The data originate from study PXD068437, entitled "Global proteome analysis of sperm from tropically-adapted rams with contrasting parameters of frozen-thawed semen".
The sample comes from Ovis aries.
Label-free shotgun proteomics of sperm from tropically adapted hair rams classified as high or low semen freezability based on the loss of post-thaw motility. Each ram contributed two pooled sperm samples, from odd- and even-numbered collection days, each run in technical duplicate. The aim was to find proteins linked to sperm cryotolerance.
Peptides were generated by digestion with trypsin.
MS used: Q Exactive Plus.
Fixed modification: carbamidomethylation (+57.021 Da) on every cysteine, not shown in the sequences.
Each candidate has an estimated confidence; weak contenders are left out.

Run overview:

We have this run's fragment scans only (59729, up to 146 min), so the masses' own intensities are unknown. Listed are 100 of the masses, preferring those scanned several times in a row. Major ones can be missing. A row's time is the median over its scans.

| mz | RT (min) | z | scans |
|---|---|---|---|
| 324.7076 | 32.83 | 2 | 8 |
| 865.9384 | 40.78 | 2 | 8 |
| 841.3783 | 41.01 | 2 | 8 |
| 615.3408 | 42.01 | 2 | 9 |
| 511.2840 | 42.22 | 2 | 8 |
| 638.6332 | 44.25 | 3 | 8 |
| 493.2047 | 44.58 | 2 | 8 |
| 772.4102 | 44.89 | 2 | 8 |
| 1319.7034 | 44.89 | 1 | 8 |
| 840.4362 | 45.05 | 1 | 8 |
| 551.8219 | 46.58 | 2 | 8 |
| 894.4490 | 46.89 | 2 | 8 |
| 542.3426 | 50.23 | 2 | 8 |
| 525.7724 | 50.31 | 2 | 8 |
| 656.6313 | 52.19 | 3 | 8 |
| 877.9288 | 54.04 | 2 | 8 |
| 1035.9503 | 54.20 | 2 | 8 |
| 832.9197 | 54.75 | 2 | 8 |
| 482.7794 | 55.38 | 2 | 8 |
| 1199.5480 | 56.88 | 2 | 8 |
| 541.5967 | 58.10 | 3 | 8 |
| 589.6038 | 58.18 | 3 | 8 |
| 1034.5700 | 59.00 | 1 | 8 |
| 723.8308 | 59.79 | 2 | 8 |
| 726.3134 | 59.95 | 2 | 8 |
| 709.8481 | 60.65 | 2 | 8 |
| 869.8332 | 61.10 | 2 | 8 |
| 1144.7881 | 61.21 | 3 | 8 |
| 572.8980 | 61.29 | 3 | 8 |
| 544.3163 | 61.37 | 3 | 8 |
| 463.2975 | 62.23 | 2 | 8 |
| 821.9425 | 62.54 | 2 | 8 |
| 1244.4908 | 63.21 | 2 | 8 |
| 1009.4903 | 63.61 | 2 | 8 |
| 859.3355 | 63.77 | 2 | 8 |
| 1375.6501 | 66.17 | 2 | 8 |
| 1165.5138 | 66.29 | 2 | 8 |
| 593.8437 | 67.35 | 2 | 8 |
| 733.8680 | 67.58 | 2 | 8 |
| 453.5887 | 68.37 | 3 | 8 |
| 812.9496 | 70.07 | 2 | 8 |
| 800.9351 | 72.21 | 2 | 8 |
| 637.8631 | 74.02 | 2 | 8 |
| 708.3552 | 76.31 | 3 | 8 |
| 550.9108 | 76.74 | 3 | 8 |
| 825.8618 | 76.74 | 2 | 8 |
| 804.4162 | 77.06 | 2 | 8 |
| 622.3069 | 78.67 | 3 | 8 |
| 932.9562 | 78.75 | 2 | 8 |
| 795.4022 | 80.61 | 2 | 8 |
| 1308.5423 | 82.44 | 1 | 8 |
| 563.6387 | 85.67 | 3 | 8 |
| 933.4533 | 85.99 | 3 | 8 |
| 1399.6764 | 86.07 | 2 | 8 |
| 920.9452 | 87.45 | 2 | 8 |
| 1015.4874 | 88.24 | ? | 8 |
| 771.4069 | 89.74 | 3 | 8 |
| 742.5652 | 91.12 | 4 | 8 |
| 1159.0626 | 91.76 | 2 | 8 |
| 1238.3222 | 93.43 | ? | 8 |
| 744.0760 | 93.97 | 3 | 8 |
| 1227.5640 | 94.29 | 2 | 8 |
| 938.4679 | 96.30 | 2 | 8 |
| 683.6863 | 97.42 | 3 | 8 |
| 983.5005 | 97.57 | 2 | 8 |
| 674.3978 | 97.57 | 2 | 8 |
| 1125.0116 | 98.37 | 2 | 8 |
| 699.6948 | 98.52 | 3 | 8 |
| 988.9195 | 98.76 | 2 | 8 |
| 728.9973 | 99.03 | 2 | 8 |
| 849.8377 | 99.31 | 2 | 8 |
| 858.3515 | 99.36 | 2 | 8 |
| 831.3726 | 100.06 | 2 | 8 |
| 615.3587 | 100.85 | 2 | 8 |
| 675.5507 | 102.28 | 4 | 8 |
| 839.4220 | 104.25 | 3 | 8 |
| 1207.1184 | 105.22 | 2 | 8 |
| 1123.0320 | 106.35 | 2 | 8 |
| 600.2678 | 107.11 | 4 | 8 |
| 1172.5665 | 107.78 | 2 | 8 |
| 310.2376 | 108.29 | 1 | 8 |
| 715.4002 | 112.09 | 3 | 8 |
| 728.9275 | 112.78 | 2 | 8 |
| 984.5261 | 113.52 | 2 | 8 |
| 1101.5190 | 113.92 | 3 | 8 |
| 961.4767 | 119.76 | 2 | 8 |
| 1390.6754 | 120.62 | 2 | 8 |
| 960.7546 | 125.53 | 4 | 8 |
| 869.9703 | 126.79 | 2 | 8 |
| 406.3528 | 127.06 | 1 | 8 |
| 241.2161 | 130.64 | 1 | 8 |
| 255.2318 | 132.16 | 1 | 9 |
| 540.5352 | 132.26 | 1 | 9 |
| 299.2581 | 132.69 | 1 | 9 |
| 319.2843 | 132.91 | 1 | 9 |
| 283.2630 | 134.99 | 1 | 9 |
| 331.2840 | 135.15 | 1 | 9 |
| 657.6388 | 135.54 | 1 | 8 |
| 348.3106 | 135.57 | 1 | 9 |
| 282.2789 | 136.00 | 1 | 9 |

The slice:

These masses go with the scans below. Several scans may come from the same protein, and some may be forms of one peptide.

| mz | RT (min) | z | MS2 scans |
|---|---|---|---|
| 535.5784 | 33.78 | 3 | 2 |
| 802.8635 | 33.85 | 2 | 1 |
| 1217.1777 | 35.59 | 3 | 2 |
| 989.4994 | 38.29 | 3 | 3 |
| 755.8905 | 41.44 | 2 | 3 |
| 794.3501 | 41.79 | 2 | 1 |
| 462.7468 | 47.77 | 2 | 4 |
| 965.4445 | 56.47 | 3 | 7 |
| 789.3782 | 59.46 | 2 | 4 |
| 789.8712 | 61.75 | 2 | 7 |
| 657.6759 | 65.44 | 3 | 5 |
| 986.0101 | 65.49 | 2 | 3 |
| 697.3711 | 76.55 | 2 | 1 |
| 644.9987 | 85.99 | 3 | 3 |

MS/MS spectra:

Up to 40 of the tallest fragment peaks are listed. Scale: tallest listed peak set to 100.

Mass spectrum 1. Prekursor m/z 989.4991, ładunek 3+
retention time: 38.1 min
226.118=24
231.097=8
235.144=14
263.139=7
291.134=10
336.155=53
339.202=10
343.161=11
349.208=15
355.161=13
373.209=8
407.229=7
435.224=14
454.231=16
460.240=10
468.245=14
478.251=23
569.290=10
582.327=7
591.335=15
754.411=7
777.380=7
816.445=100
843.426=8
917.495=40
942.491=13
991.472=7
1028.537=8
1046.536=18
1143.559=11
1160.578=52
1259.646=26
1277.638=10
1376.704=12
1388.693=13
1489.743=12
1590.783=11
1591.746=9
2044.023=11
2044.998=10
Fragment assignments: y3 = 349.208, y4 = 478.251, y5 = 591.335, y7 = 816.445, y8 = 917.495, y9 = 1046.536, y10 = 1160.578, y11 = 1259.646, y12 = 1388.693, y13 = 1489.743, y14 = 1590.783, y18 = 2044.023, b3 = 336.155, b4 = 435.224, b12 = 1277.638, b13 = 1376.704, y4-H2O = 460.240, y10-NH3 = 1143.559, b8-H2O = 777.380, a4 = 407.229, PQ internal = 226.118, TE internal = 231.097, YV-CO internal = 235.144, YV internal = 263.139, PQI internal = 339.202, EVN internal = 343.161, PQE internal = 355.161, PQEV internal = 454.231, PQIE internal = 468.245, PQIET internal = 569.290
Ranked matches:
* TAYVSTTAKPQEVTTEVNETPQIETTK (99%)
From: Leucine zipper protein 2 (LUZP2, A0AC11CNN8)

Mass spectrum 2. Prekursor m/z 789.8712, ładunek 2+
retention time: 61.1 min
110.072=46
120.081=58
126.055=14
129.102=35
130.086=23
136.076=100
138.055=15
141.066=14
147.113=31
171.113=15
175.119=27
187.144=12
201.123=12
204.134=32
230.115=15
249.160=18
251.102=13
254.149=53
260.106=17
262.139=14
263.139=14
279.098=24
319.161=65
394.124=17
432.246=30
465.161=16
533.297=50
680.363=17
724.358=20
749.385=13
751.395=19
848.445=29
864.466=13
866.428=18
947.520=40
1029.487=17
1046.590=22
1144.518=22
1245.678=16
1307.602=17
Fragment assignments: y1 = 147.113, y2 = 204.134, y3 = 319.161, y4 = 432.246, y5 = 533.297, y6 = 680.363, y7 = 751.395, y8 = 866.428, y9 = 1029.487, y10 = 1144.518, y1-H2O = 129.102, y1-NH3 = 130.086, b2-H2O = 141.066, b3-H2O = 254.149, YD-CO internal = 251.102, YD internal = 279.098, DYD internal = 394.124, DYDA internal = 465.161, imm F = 120.081, imm Y = 136.076
Ranked matches:
* GTIYDYDAFTLN[Deamidated]GK (99%)
From: Glutathione peroxidase (JEQ12_010623, A0A836CTM8)

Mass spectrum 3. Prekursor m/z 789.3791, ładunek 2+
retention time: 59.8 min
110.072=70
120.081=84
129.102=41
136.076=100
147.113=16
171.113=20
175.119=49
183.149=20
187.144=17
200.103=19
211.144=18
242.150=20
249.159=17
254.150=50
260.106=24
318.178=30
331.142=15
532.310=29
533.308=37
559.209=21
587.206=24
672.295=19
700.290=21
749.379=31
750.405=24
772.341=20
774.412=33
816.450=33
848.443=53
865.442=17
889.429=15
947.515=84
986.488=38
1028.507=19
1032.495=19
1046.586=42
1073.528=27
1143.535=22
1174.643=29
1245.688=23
Relative to scan 2, this peptide measures about 0.98 Da lighter. Shared peaks include scan 2's y1. Shifted by that mass: that scan's y3 to 318.178, y5 to 532.310, y8 to 865.442, y9 to 1028.507, y10 to 1143.535.
Fragment assignments: y1 = 147.113, y3 = 318.178, y5 = 532.310, y8 = 865.442, y9 = 1028.507, y10 = 1143.535, y1-H2O = 129.102, b3-H2O = 254.150, imm F = 120.081, imm Y = 136.076
Ranked matches:
* GTIYDYDAFTLNGK (98%)
From: Glutathione peroxidase (JEQ12_010623, A0A836CTM8)

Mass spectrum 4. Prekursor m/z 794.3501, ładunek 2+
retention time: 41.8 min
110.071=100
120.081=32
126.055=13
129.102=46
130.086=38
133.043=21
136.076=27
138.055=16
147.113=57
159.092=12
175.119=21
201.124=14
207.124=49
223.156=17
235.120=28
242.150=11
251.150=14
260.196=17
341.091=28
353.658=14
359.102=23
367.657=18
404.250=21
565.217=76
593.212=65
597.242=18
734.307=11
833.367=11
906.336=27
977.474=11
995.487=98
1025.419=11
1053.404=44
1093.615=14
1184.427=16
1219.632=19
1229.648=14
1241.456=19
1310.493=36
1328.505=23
Fragment assignments: y1 = 147.113, y2 = 260.196, y4 = 404.250, y9 = 995.487, b3 = 359.102, b5 = 593.212, b8 = 906.336, b9 = 1053.404, b10 = 1184.427, b11 = 1241.456, b12 = 1328.505, y1-H2O = 129.102, y1-NH3 = 130.086, y9-H2O = 977.474, b3-H2O = 341.091, b12-H2O = 1310.493, a5 = 565.217, a9 = 1025.419, SI internal = 201.124, PH-CO internal = 207.124, PH internal = 235.120, imm H = 110.071, imm F = 120.081, imm C(cam) = 133.043
Ranked matches:
* [Gln->pyro-Glu]-QSCPHPSEFMGSIK (99%)
From: Glutathione peroxidase (JEQ12_010623, A0A836CTM8)

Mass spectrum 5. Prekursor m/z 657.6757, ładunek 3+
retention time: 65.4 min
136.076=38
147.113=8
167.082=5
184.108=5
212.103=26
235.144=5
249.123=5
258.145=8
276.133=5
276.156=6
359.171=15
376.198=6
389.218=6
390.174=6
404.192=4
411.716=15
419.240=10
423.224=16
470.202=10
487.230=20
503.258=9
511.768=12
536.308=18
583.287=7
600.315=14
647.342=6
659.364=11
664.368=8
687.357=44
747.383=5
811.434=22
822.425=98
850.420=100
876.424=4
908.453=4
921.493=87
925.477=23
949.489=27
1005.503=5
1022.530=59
Fragment assignments: y1 = 147.113, y2 = 276.156, y3 = 423.224, y4 = 536.308, y5 = 664.368, y6 = 811.434, y7 = 925.477, y8 = 1022.530, y8(2+) = 511.768, b3 = 419.240, b7 = 687.357, b8 = 850.420, b9 = 949.489, y2-H2O = 258.145, y5-NH3 = 647.342, y7-NH3 = 908.453, y8-NH3 = 1005.503, y8-NH3(2+) = 503.258, a2 = 235.144, a7 = 659.364, a8 = 822.425, a9 = 921.493, PN-CO internal = 184.108, PN internal = 212.103, FQ internal = 276.133, PNF internal = 359.171, FQL internal = 389.218, NFQ internal = 390.174, PNFQ internal = 487.230, PNFQL internal = 600.315, PNFQLF internal = 747.383, imm Y = 136.076
Ranked matches:
* YVRPGGGYVPNFQLFEK (99%)
From: Glutathione peroxidase (JEQ12_010623, A0A836CTM8)

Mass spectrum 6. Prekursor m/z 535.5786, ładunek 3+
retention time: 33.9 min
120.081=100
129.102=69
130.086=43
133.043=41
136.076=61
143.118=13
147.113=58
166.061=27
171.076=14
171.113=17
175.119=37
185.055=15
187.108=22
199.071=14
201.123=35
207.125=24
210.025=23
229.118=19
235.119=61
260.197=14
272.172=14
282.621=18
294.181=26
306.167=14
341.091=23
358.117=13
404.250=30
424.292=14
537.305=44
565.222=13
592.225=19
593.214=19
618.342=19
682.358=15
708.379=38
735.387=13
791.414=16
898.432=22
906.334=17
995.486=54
Against scan 4, this peptide measures about 17.03 Da heavier. Shared peaks include scan 4's y1, y2, y4 and y9.
Fragment assignments: y1 = 147.113, y2 = 260.197, y4 = 404.250, y6 = 682.358, y8 = 898.432, y9 = 995.486, y1-H2O = 129.102, y1-NH3 = 130.086, b2-NH3 = 199.071, b3-H2O = 358.117, b5-H2O = 592.225, b5-NH3 = 593.214, b8-NH3 = 906.334, imm F = 120.081, imm C(cam) = 133.043
Ranked matches:
* QSCPHPSEFMGSIK (90%)
From: Glutathione peroxidase (JEQ12_010623, A0A836CTM8)

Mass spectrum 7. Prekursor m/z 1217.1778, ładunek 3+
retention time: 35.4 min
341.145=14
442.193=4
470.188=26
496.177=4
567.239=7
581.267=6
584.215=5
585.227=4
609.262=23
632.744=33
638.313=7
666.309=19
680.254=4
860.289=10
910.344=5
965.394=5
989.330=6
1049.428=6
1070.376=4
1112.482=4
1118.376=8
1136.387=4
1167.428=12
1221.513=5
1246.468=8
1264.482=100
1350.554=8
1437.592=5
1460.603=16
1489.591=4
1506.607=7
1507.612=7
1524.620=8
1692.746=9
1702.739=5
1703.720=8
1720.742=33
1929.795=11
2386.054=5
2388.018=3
Fragment assignments: y5 = 680.254, y7 = 910.344, y8 = 1070.376, y9 = 1167.428, y9(2+) = 584.215, y10 = 1264.482, y10(2+) = 632.744, y12 = 1460.603, y16 = 1929.795, y16(2+) = 965.394, b4 = 496.177, b5 = 609.262, b9 = 1049.428, b11 = 1221.513, b12 = 1350.554, b13 = 1437.592, b14 = 1524.620, b16 = 1720.742, b22 = 2386.054, y10-H2O = 1246.468, b14-H2O = 1506.607, b16-H2O = 1702.739, b16-NH3 = 1703.720, a5 = 581.267, a16 = 1692.746, PQD internal = 341.145, PQDE internal = 470.188, PQDEP internal = 567.239, PVPQDE internal = 666.309, b14-H2O isotope = 1507.612
Ranked matches:
* HDENLPNNDTAESSPVPQDEPVPPCTECDEEK (90%)
From: Leucine zipper protein 2 (LUZP2, A0AC11CNN8)

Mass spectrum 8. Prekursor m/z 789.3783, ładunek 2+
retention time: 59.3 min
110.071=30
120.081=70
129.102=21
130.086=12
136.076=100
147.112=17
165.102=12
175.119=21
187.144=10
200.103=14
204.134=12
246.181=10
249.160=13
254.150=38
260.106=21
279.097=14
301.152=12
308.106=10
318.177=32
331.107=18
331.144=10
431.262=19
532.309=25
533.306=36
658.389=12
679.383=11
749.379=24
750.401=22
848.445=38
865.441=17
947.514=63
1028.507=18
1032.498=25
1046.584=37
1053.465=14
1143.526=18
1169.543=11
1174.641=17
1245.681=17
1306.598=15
The same precursor as scan 3 and at about the same time. Recurring here: that scan's y1, y3, y5, y8, y9 and y10.
Fragment assignments: y1 = 147.112, y2 = 204.134, y3 = 318.177, y4 = 431.262, y5 = 532.309, y6 = 679.383, y7 = 750.401, y8 = 865.441, y9 = 1028.507, y10 = 1143.526, y11 = 1306.598, y1-H2O = 129.102, y1-NH3 = 130.086, y3-NH3 = 301.152, b3-H2O = 254.150, YD internal = 279.097, imm F = 120.081, imm Y = 136.076
Ranked matches:
* GTIYDYDAFTLNGK (99%)
From: Glutathione peroxidase (JEQ12_010623, A0A836CTM8)

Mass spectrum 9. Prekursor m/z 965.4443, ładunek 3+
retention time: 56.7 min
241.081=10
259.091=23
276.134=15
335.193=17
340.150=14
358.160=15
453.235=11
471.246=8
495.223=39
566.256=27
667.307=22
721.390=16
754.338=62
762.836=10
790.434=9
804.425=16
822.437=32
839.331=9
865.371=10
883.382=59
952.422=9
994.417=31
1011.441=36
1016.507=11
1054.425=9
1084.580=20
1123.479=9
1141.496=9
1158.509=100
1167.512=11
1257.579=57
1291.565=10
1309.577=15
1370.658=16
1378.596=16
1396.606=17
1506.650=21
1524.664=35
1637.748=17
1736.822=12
Fragment assignments: y3 = 335.193, y4 = 495.223, y5 = 566.256, y6 = 667.307, y7 = 754.338, y8 = 883.382, y9 = 1011.441, y10 = 1158.509, y11 = 1257.579, y12 = 1370.658, b2 = 259.091, b3 = 358.160, b4 = 471.246, b6 = 721.390, b7 = 822.437, b11 = 1309.577, b12 = 1396.606, b13 = 1524.664, b13(2+) = 762.836, b14 = 1637.748, b15 = 1736.822, y8-H2O = 865.371, y9-NH3 = 994.417, b2-H2O = 241.081, b3-H2O = 340.150, b4-H2O = 453.235, b7-H2O = 804.425, b9-H2O = 1016.507, b11-H2O = 1291.565, b12-H2O = 1378.596, b13-H2O = 1506.650, FQ internal = 276.134
Ranked matches:
* EEVLLHTPDCDSQIVFQESTACSTK (99%)
From: Leucine zipper protein 2 (LUZP2, A0AC11CNN8)

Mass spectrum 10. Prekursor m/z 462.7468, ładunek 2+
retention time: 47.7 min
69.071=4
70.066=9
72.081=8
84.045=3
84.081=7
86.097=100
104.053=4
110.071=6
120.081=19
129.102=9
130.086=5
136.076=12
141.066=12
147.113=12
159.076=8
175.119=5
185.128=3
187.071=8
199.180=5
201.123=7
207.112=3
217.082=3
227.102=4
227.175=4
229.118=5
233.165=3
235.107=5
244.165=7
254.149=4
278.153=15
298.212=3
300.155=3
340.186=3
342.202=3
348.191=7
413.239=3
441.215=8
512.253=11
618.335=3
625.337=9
Fragment assignments: y1 = 147.113, y2 = 278.153, y3 = 441.215, y4 = 512.253, y5 = 625.337, b2 = 187.071, b3 = 300.155, b4 = 413.239, y1-H2O = 129.102, y1-NH3 = 130.086, a2 = 159.076, LA internal = 185.128, IL-CO internal = 199.180, DI-CO internal = 201.123, AY-CO internal = 207.112, IL internal = 227.175, DI internal = 229.118, AY internal = 235.107, ILA internal = 298.212, DIL internal = 342.202, LAY internal = 348.191, imm K-NH3 = 84.081, imm L/I = 86.097, imm M = 104.053, imm Y = 136.076
Ranked matches:
* ADILAYMK (99%)
From: Glutathione peroxidase (JEQ12_010623, A0A836CTM8)

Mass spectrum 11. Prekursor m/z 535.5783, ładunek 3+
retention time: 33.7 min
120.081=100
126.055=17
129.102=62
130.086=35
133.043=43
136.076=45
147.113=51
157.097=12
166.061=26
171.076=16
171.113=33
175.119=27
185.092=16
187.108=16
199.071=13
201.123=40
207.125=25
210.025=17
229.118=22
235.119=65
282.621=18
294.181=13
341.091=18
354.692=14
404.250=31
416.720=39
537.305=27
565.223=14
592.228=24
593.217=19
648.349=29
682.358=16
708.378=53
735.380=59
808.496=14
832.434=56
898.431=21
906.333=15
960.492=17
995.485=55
Same precursor as scan 6 and at about the same time. Shared peaks include that scan's y1, y4, y6, y8 and y9.
Fragment assignments: y1 = 147.113, y4 = 404.250, y6 = 682.358, y8 = 898.431, y9 = 995.485, y1-H2O = 129.102, y1-NH3 = 130.086, b2-NH3 = 199.071, b5-H2O = 592.228, b5-NH3 = 593.217, b8-NH3 = 906.333, imm F = 120.081, imm C(cam) = 133.043
Ranked matches:
* QSCPHPSEFMGSIK (90%)
From: Glutathione peroxidase (JEQ12_010623, A0A836CTM8)

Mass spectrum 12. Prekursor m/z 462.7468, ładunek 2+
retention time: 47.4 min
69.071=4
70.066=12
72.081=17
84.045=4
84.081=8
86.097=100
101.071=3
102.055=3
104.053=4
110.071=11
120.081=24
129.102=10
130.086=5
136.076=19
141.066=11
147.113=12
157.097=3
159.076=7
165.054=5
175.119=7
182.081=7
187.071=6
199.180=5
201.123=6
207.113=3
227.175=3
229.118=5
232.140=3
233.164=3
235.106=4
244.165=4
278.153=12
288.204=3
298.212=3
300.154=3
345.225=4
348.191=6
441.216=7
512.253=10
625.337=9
Same precursor as scan 10 and at about the same time. The peaks in common include that scan's b2, b3, y1, y2, y3, y4 and y5.
Fragment assignments: y1 = 147.113, y2 = 278.153, y3 = 441.216, y4 = 512.253, y5 = 625.337, b2 = 187.071, b3 = 300.154, y1-H2O = 129.102, y1-NH3 = 130.086, a2 = 159.076, IL-CO internal = 199.180, DI-CO internal = 201.123, AY-CO internal = 207.113, IL internal = 227.175, DI internal = 229.118, AY internal = 235.106, ILA internal = 298.212, LAY internal = 348.191, imm K-NH3 = 84.081, imm L/I = 86.097, imm M = 104.053, imm Y = 136.076
Ranked matches:
* ADILAYMK (99%)
From: Glutathione peroxidase (JEQ12_010623, A0A836CTM8)

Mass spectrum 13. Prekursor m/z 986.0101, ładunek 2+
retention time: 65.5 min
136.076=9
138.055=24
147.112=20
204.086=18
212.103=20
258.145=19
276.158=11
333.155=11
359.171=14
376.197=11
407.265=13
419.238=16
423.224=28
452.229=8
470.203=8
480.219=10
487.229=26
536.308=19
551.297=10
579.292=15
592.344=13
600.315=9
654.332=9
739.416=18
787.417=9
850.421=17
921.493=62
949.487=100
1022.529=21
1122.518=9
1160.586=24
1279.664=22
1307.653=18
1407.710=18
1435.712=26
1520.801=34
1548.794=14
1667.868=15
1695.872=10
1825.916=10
The same neutral mass as scan 5, in a different charge state and at about the same time. The peaks in common include scan 5's b3, b8, b9, y1, y2, y3, y4 and y8.
Fragment assignments: y1 = 147.112, y2 = 276.158, y3 = 423.224, y4 = 536.308, y8 = 1022.529, b3 = 419.238, b8 = 850.421, b9 = 949.487, b11 = 1160.586, b12 = 1307.653, b12(2+) = 654.332, b13 = 1435.712, b14 = 1548.794, b15 = 1695.872, y2-H2O = 258.145, a9 = 921.493, a12 = 1279.664, a13 = 1407.710, a14 = 1520.801, a15 = 1667.868, PN internal = 212.103, PNF internal = 359.171, PNFQ internal = 487.229, PNFQL internal = 600.315, imm Y = 136.076
Ranked matches:
* YVRPGGGYVPNFQLFEK (99%)
From: Glutathione peroxidase (JEQ12_010623, A0A836CTM8)

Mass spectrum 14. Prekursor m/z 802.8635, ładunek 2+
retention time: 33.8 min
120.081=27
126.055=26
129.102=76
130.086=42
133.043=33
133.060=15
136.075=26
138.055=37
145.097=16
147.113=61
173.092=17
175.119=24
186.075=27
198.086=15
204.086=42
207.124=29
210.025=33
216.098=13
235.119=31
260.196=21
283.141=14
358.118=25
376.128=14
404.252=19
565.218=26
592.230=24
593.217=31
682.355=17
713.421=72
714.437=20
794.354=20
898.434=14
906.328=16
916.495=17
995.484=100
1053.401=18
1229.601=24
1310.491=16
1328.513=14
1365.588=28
The same neutral mass as scan 11, at another charge and at about the same time. The peaks in common include scan 11's y1, y4, y6, y8 and y9.
Fragment assignments: y1 = 147.113, y2 = 260.196, y4 = 404.252, y6 = 682.355, y8 = 898.434, y9 = 995.484, y11 = 1229.601, b2 = 216.098, b3 = 376.128, y1-H2O = 129.102, y1-NH3 = 130.086, b2-H2O = 198.086, b3-H2O = 358.118, b5-H2O = 592.230, b5-NH3 = 593.217, b9-NH3 = 1053.401, b12-NH3 = 1328.513, precursor-NH3(2+) = 794.354, PH-CO internal = 207.124, PH internal = 235.119, imm F = 120.081, imm C(cam) = 133.043
Ranked matches:
* QSCPHPSEFMGSIK (99%)
From: Glutathione peroxidase (JEQ12_010623, A0A836CTM8)

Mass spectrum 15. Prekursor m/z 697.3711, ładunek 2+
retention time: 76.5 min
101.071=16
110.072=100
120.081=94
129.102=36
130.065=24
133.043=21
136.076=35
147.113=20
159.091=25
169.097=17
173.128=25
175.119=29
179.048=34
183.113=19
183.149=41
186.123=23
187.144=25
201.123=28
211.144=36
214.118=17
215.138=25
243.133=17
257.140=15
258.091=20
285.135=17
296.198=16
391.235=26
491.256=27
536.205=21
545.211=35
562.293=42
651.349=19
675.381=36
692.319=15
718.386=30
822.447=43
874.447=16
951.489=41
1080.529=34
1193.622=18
Fragment assignments: y1 = 175.119, y4 = 491.256, y5 = 562.293, y6 = 675.381, y7 = 822.447, y8 = 951.489, y9 = 1080.529, y10 = 1193.622, b2 = 201.123, b2-H2O = 183.113, b3-H2O = 296.198, a2 = 173.128, imm Q = 101.071, imm F = 120.081
Ranked matches:
* VTLEEFLASTQR (99%)
From: Nucleobindin 1 (NUCB1, A0AC11C492)

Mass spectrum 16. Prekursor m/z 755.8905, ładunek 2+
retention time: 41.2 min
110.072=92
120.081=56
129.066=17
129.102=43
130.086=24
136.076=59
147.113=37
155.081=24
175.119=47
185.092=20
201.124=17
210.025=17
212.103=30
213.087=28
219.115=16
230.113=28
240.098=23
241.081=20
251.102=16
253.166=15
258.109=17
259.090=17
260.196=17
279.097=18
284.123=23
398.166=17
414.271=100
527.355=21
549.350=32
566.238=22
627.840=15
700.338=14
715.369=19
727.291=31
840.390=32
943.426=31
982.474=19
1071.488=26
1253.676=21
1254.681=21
Fragment assignments: y1 = 147.113, y2 = 260.196, y4 = 414.271, y5 = 527.355, y12 = 1253.676, b2 = 258.109, y1-H2O = 129.102, y1-NH3 = 130.086, b2-H2O = 240.098, b2-NH3 = 241.081, a2 = 230.113, EPG internal = 284.123, PGEN internal = 398.166, y12 isotope = 1254.681
Ranked matches:
* QEPGENSEILPGLK (90%)
From: Glutathione peroxidase (JEQ12_010623, A0A836CTM8)

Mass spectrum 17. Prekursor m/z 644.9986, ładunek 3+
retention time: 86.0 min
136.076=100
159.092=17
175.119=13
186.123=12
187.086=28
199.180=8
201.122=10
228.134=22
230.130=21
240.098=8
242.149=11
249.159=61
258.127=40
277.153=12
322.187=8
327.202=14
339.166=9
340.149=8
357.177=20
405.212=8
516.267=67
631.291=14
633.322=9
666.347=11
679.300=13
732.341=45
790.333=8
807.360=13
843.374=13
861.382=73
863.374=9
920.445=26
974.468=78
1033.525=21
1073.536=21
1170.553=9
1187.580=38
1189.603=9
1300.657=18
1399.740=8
Fragment assignments: y1 = 175.119, y2 = 322.187, y3(2+) = 230.130, y4 = 516.267, y5 = 631.291, y6 = 732.341, y7 = 861.382, y8 = 974.468, y9 = 1073.536, y10 = 1187.580, y11 = 1300.657, y12 = 1399.740, b2 = 277.153, b3 = 405.212, b5 = 633.322, y7-H2O = 843.374, y10-NH3 = 1170.553, a2 = 249.159, IN internal = 228.134, LQ internal = 242.149, VIN internal = 327.202, QEV-H2O internal = 339.166, QEV internal = 357.177, imm Y = 136.076
Ranked matches:
* YLQEVINVLETDGHFR (99%)
From: Nucleobindin 1 (NUCB1, A0AC11C492)

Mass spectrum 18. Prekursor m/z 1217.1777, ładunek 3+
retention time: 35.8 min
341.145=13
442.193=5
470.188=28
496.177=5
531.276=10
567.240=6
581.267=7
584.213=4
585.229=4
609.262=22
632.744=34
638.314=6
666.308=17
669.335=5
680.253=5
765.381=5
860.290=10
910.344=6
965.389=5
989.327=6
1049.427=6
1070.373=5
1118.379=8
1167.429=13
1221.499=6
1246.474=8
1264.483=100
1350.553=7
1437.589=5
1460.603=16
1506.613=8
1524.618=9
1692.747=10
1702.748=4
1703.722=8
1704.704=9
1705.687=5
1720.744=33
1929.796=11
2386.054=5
The same precursor as scan 7 and at about the same time. The peaks in common include that scan's y8, y9, y9(2+), y10, y10(2+), y12, y16 and y16(2+).
Fragment assignments: y5 = 680.253, y7 = 910.344, y8 = 1070.373, y9 = 1167.429, y9(2+) = 584.213, y10 = 1264.483, y10(2+) = 632.744, y12 = 1460.603, y16 = 1929.796, y16(2+) = 965.389, b4 = 496.177, b5 = 609.262, b9 = 1049.427, b11 = 1221.499, b12 = 1350.553, b13 = 1437.589, b14 = 1524.618, b16 = 1720.744, b22 = 2386.054, y10-H2O = 1246.474, b14-H2O = 1506.613, b16-H2O = 1702.748, b16-NH3 = 1703.722, a5 = 581.267, a16 = 1692.747, PQD internal = 341.145, PQDE internal = 470.188, PQDEP internal = 567.240, PPCTE internal = 585.229, PVPQDE internal = 666.308
Ranked matches:
* HDENLPNNDTAESSPVPQDEPVPPCTECDEEK (90%)
From: Leucine zipper protein 2 (LUZP2, A0AC11CNN8)

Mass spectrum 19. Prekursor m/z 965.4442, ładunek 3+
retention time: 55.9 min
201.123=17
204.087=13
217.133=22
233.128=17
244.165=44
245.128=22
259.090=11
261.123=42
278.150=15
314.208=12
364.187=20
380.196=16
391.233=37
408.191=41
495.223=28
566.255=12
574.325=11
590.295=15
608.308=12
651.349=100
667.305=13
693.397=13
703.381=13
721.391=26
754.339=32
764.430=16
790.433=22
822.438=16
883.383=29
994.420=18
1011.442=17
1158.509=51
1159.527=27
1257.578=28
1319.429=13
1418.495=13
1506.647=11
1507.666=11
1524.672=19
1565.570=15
The same precursor as scan 9. The peaks in common include scan 9's y4, y5, y6, y7, y8, y9, y10 and y11.
Fragment assignments: y4 = 495.223, y5 = 566.255, y6 = 667.305, y7 = 754.339, y8 = 883.383, y9 = 1011.442, y10 = 1158.509, y11 = 1257.578, b2 = 259.090, b6 = 721.391, b7 = 822.438, b13 = 1524.672, y9-NH3 = 994.420, b6-H2O = 703.381, b13-H2O = 1506.647, a6 = 693.397
Ranked matches:
* EEVLLHTPDCDSQIVFQESTACSTK (70%)
* EEVLHLTPDCDSQIVFQESTACSTK (25%)
From: Leucine zipper protein 2 (LUZP2, A0AC11CNN8), if the peptide is right

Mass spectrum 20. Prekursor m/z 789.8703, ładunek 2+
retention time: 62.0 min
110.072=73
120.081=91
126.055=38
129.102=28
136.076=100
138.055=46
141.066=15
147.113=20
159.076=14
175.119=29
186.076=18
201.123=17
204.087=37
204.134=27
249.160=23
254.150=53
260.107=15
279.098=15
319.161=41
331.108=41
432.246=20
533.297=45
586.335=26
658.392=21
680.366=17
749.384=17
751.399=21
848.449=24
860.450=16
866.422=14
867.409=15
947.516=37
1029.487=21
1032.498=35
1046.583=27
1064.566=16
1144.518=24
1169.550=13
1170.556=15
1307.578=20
Same precursor as scan 2. The peaks in common include that scan's y3, y4, y5, y6, y7, y8, y9 and y10.
Fragment assignments: y1 = 147.113, y2 = 204.134, y3 = 319.161, y4 = 432.246, y5 = 533.297, y6 = 680.366, y7 = 751.399, y8 = 866.422, y9 = 1029.487, y10 = 1144.518, y11 = 1307.578, b2 = 159.076, y1-H2O = 129.102, b2-H2O = 141.066, b3-H2O = 254.150, YD internal = 279.098, imm F = 120.081, imm Y = 136.076
Ranked matches:
* GTIYDYDAFTLN[Deamidated]GK (99%)
From: Glutathione peroxidase (JEQ12_010623, A0A836CTM8)

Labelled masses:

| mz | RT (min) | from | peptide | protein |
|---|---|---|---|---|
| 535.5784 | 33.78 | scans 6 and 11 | QSCPHPSEFMGSIK | Glutathione peroxidase (A0A836CTM8) |
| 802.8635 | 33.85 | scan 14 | QSCPHPSEFMGSIK | Glutathione peroxidase (A0A836CTM8) |
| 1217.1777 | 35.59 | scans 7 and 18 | HDENLPNNDTAESSPVPQDEPVPPCTECDEEK | LUZP2 |
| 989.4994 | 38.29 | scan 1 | TAYVSTTAKPQEVTTEVNETPQIETTK | LUZP2 |
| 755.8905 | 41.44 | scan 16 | QEPGENSEILPGLK | Glutathione peroxidase (A0A836CTM8) |
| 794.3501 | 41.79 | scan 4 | [Gln->pyro-Glu]-QSCPHPSEFMGSIK | Glutathione peroxidase (A0A836CTM8) |
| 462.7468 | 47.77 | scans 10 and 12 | ADILAYMK | Glutathione peroxidase (A0A836CTM8) |
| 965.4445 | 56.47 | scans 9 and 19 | EEVLLHTPDCDSQIVFQESTACSTK | LUZP2 |
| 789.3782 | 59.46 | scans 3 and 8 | GTIYDYDAFTLNGK | Glutathione peroxidase (A0A836CTM8) |
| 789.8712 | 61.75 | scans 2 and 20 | GTIYDYDAFTLN[Deamidated]GK | Glutathione peroxidase (A0A836CTM8) |
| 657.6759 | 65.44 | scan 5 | YVRPGGGYVPNFQLFEK | Glutathione peroxidase (A0A836CTM8) |
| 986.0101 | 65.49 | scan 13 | YVRPGGGYVPNFQLFEK | Glutathione peroxidase (A0A836CTM8) |
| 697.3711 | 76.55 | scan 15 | VTLEEFLASTQR | NUCB1 |
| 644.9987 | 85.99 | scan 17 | YLQEVINVLETDGHFR | NUCB1 |

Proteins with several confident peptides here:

- Scans 1, 7, 9 and 18: 3 peptides of Leucine zipper protein 2 (LUZP2, A0AC11CNN8). These scans cover residues 247-330 of its 350 residues. Scan 19 may belong here too.
- Scans 2, 3, 4, 5, 6, 8, 10, 11, 12, 13, 14, 16 and 20: 5 peptides of Glutathione peroxidase (JEQ12_010623, A0A836CTM8). These scans cover residues 42-55, 111-141, 158-171 and 213-220 of its 225 residues.
- Scans 15 and 17: 2 peptides of Nucleobindin 1 (NUCB1, A0AC11C492). These scans cover residues 51-66 and 309-320 of its 457 residues.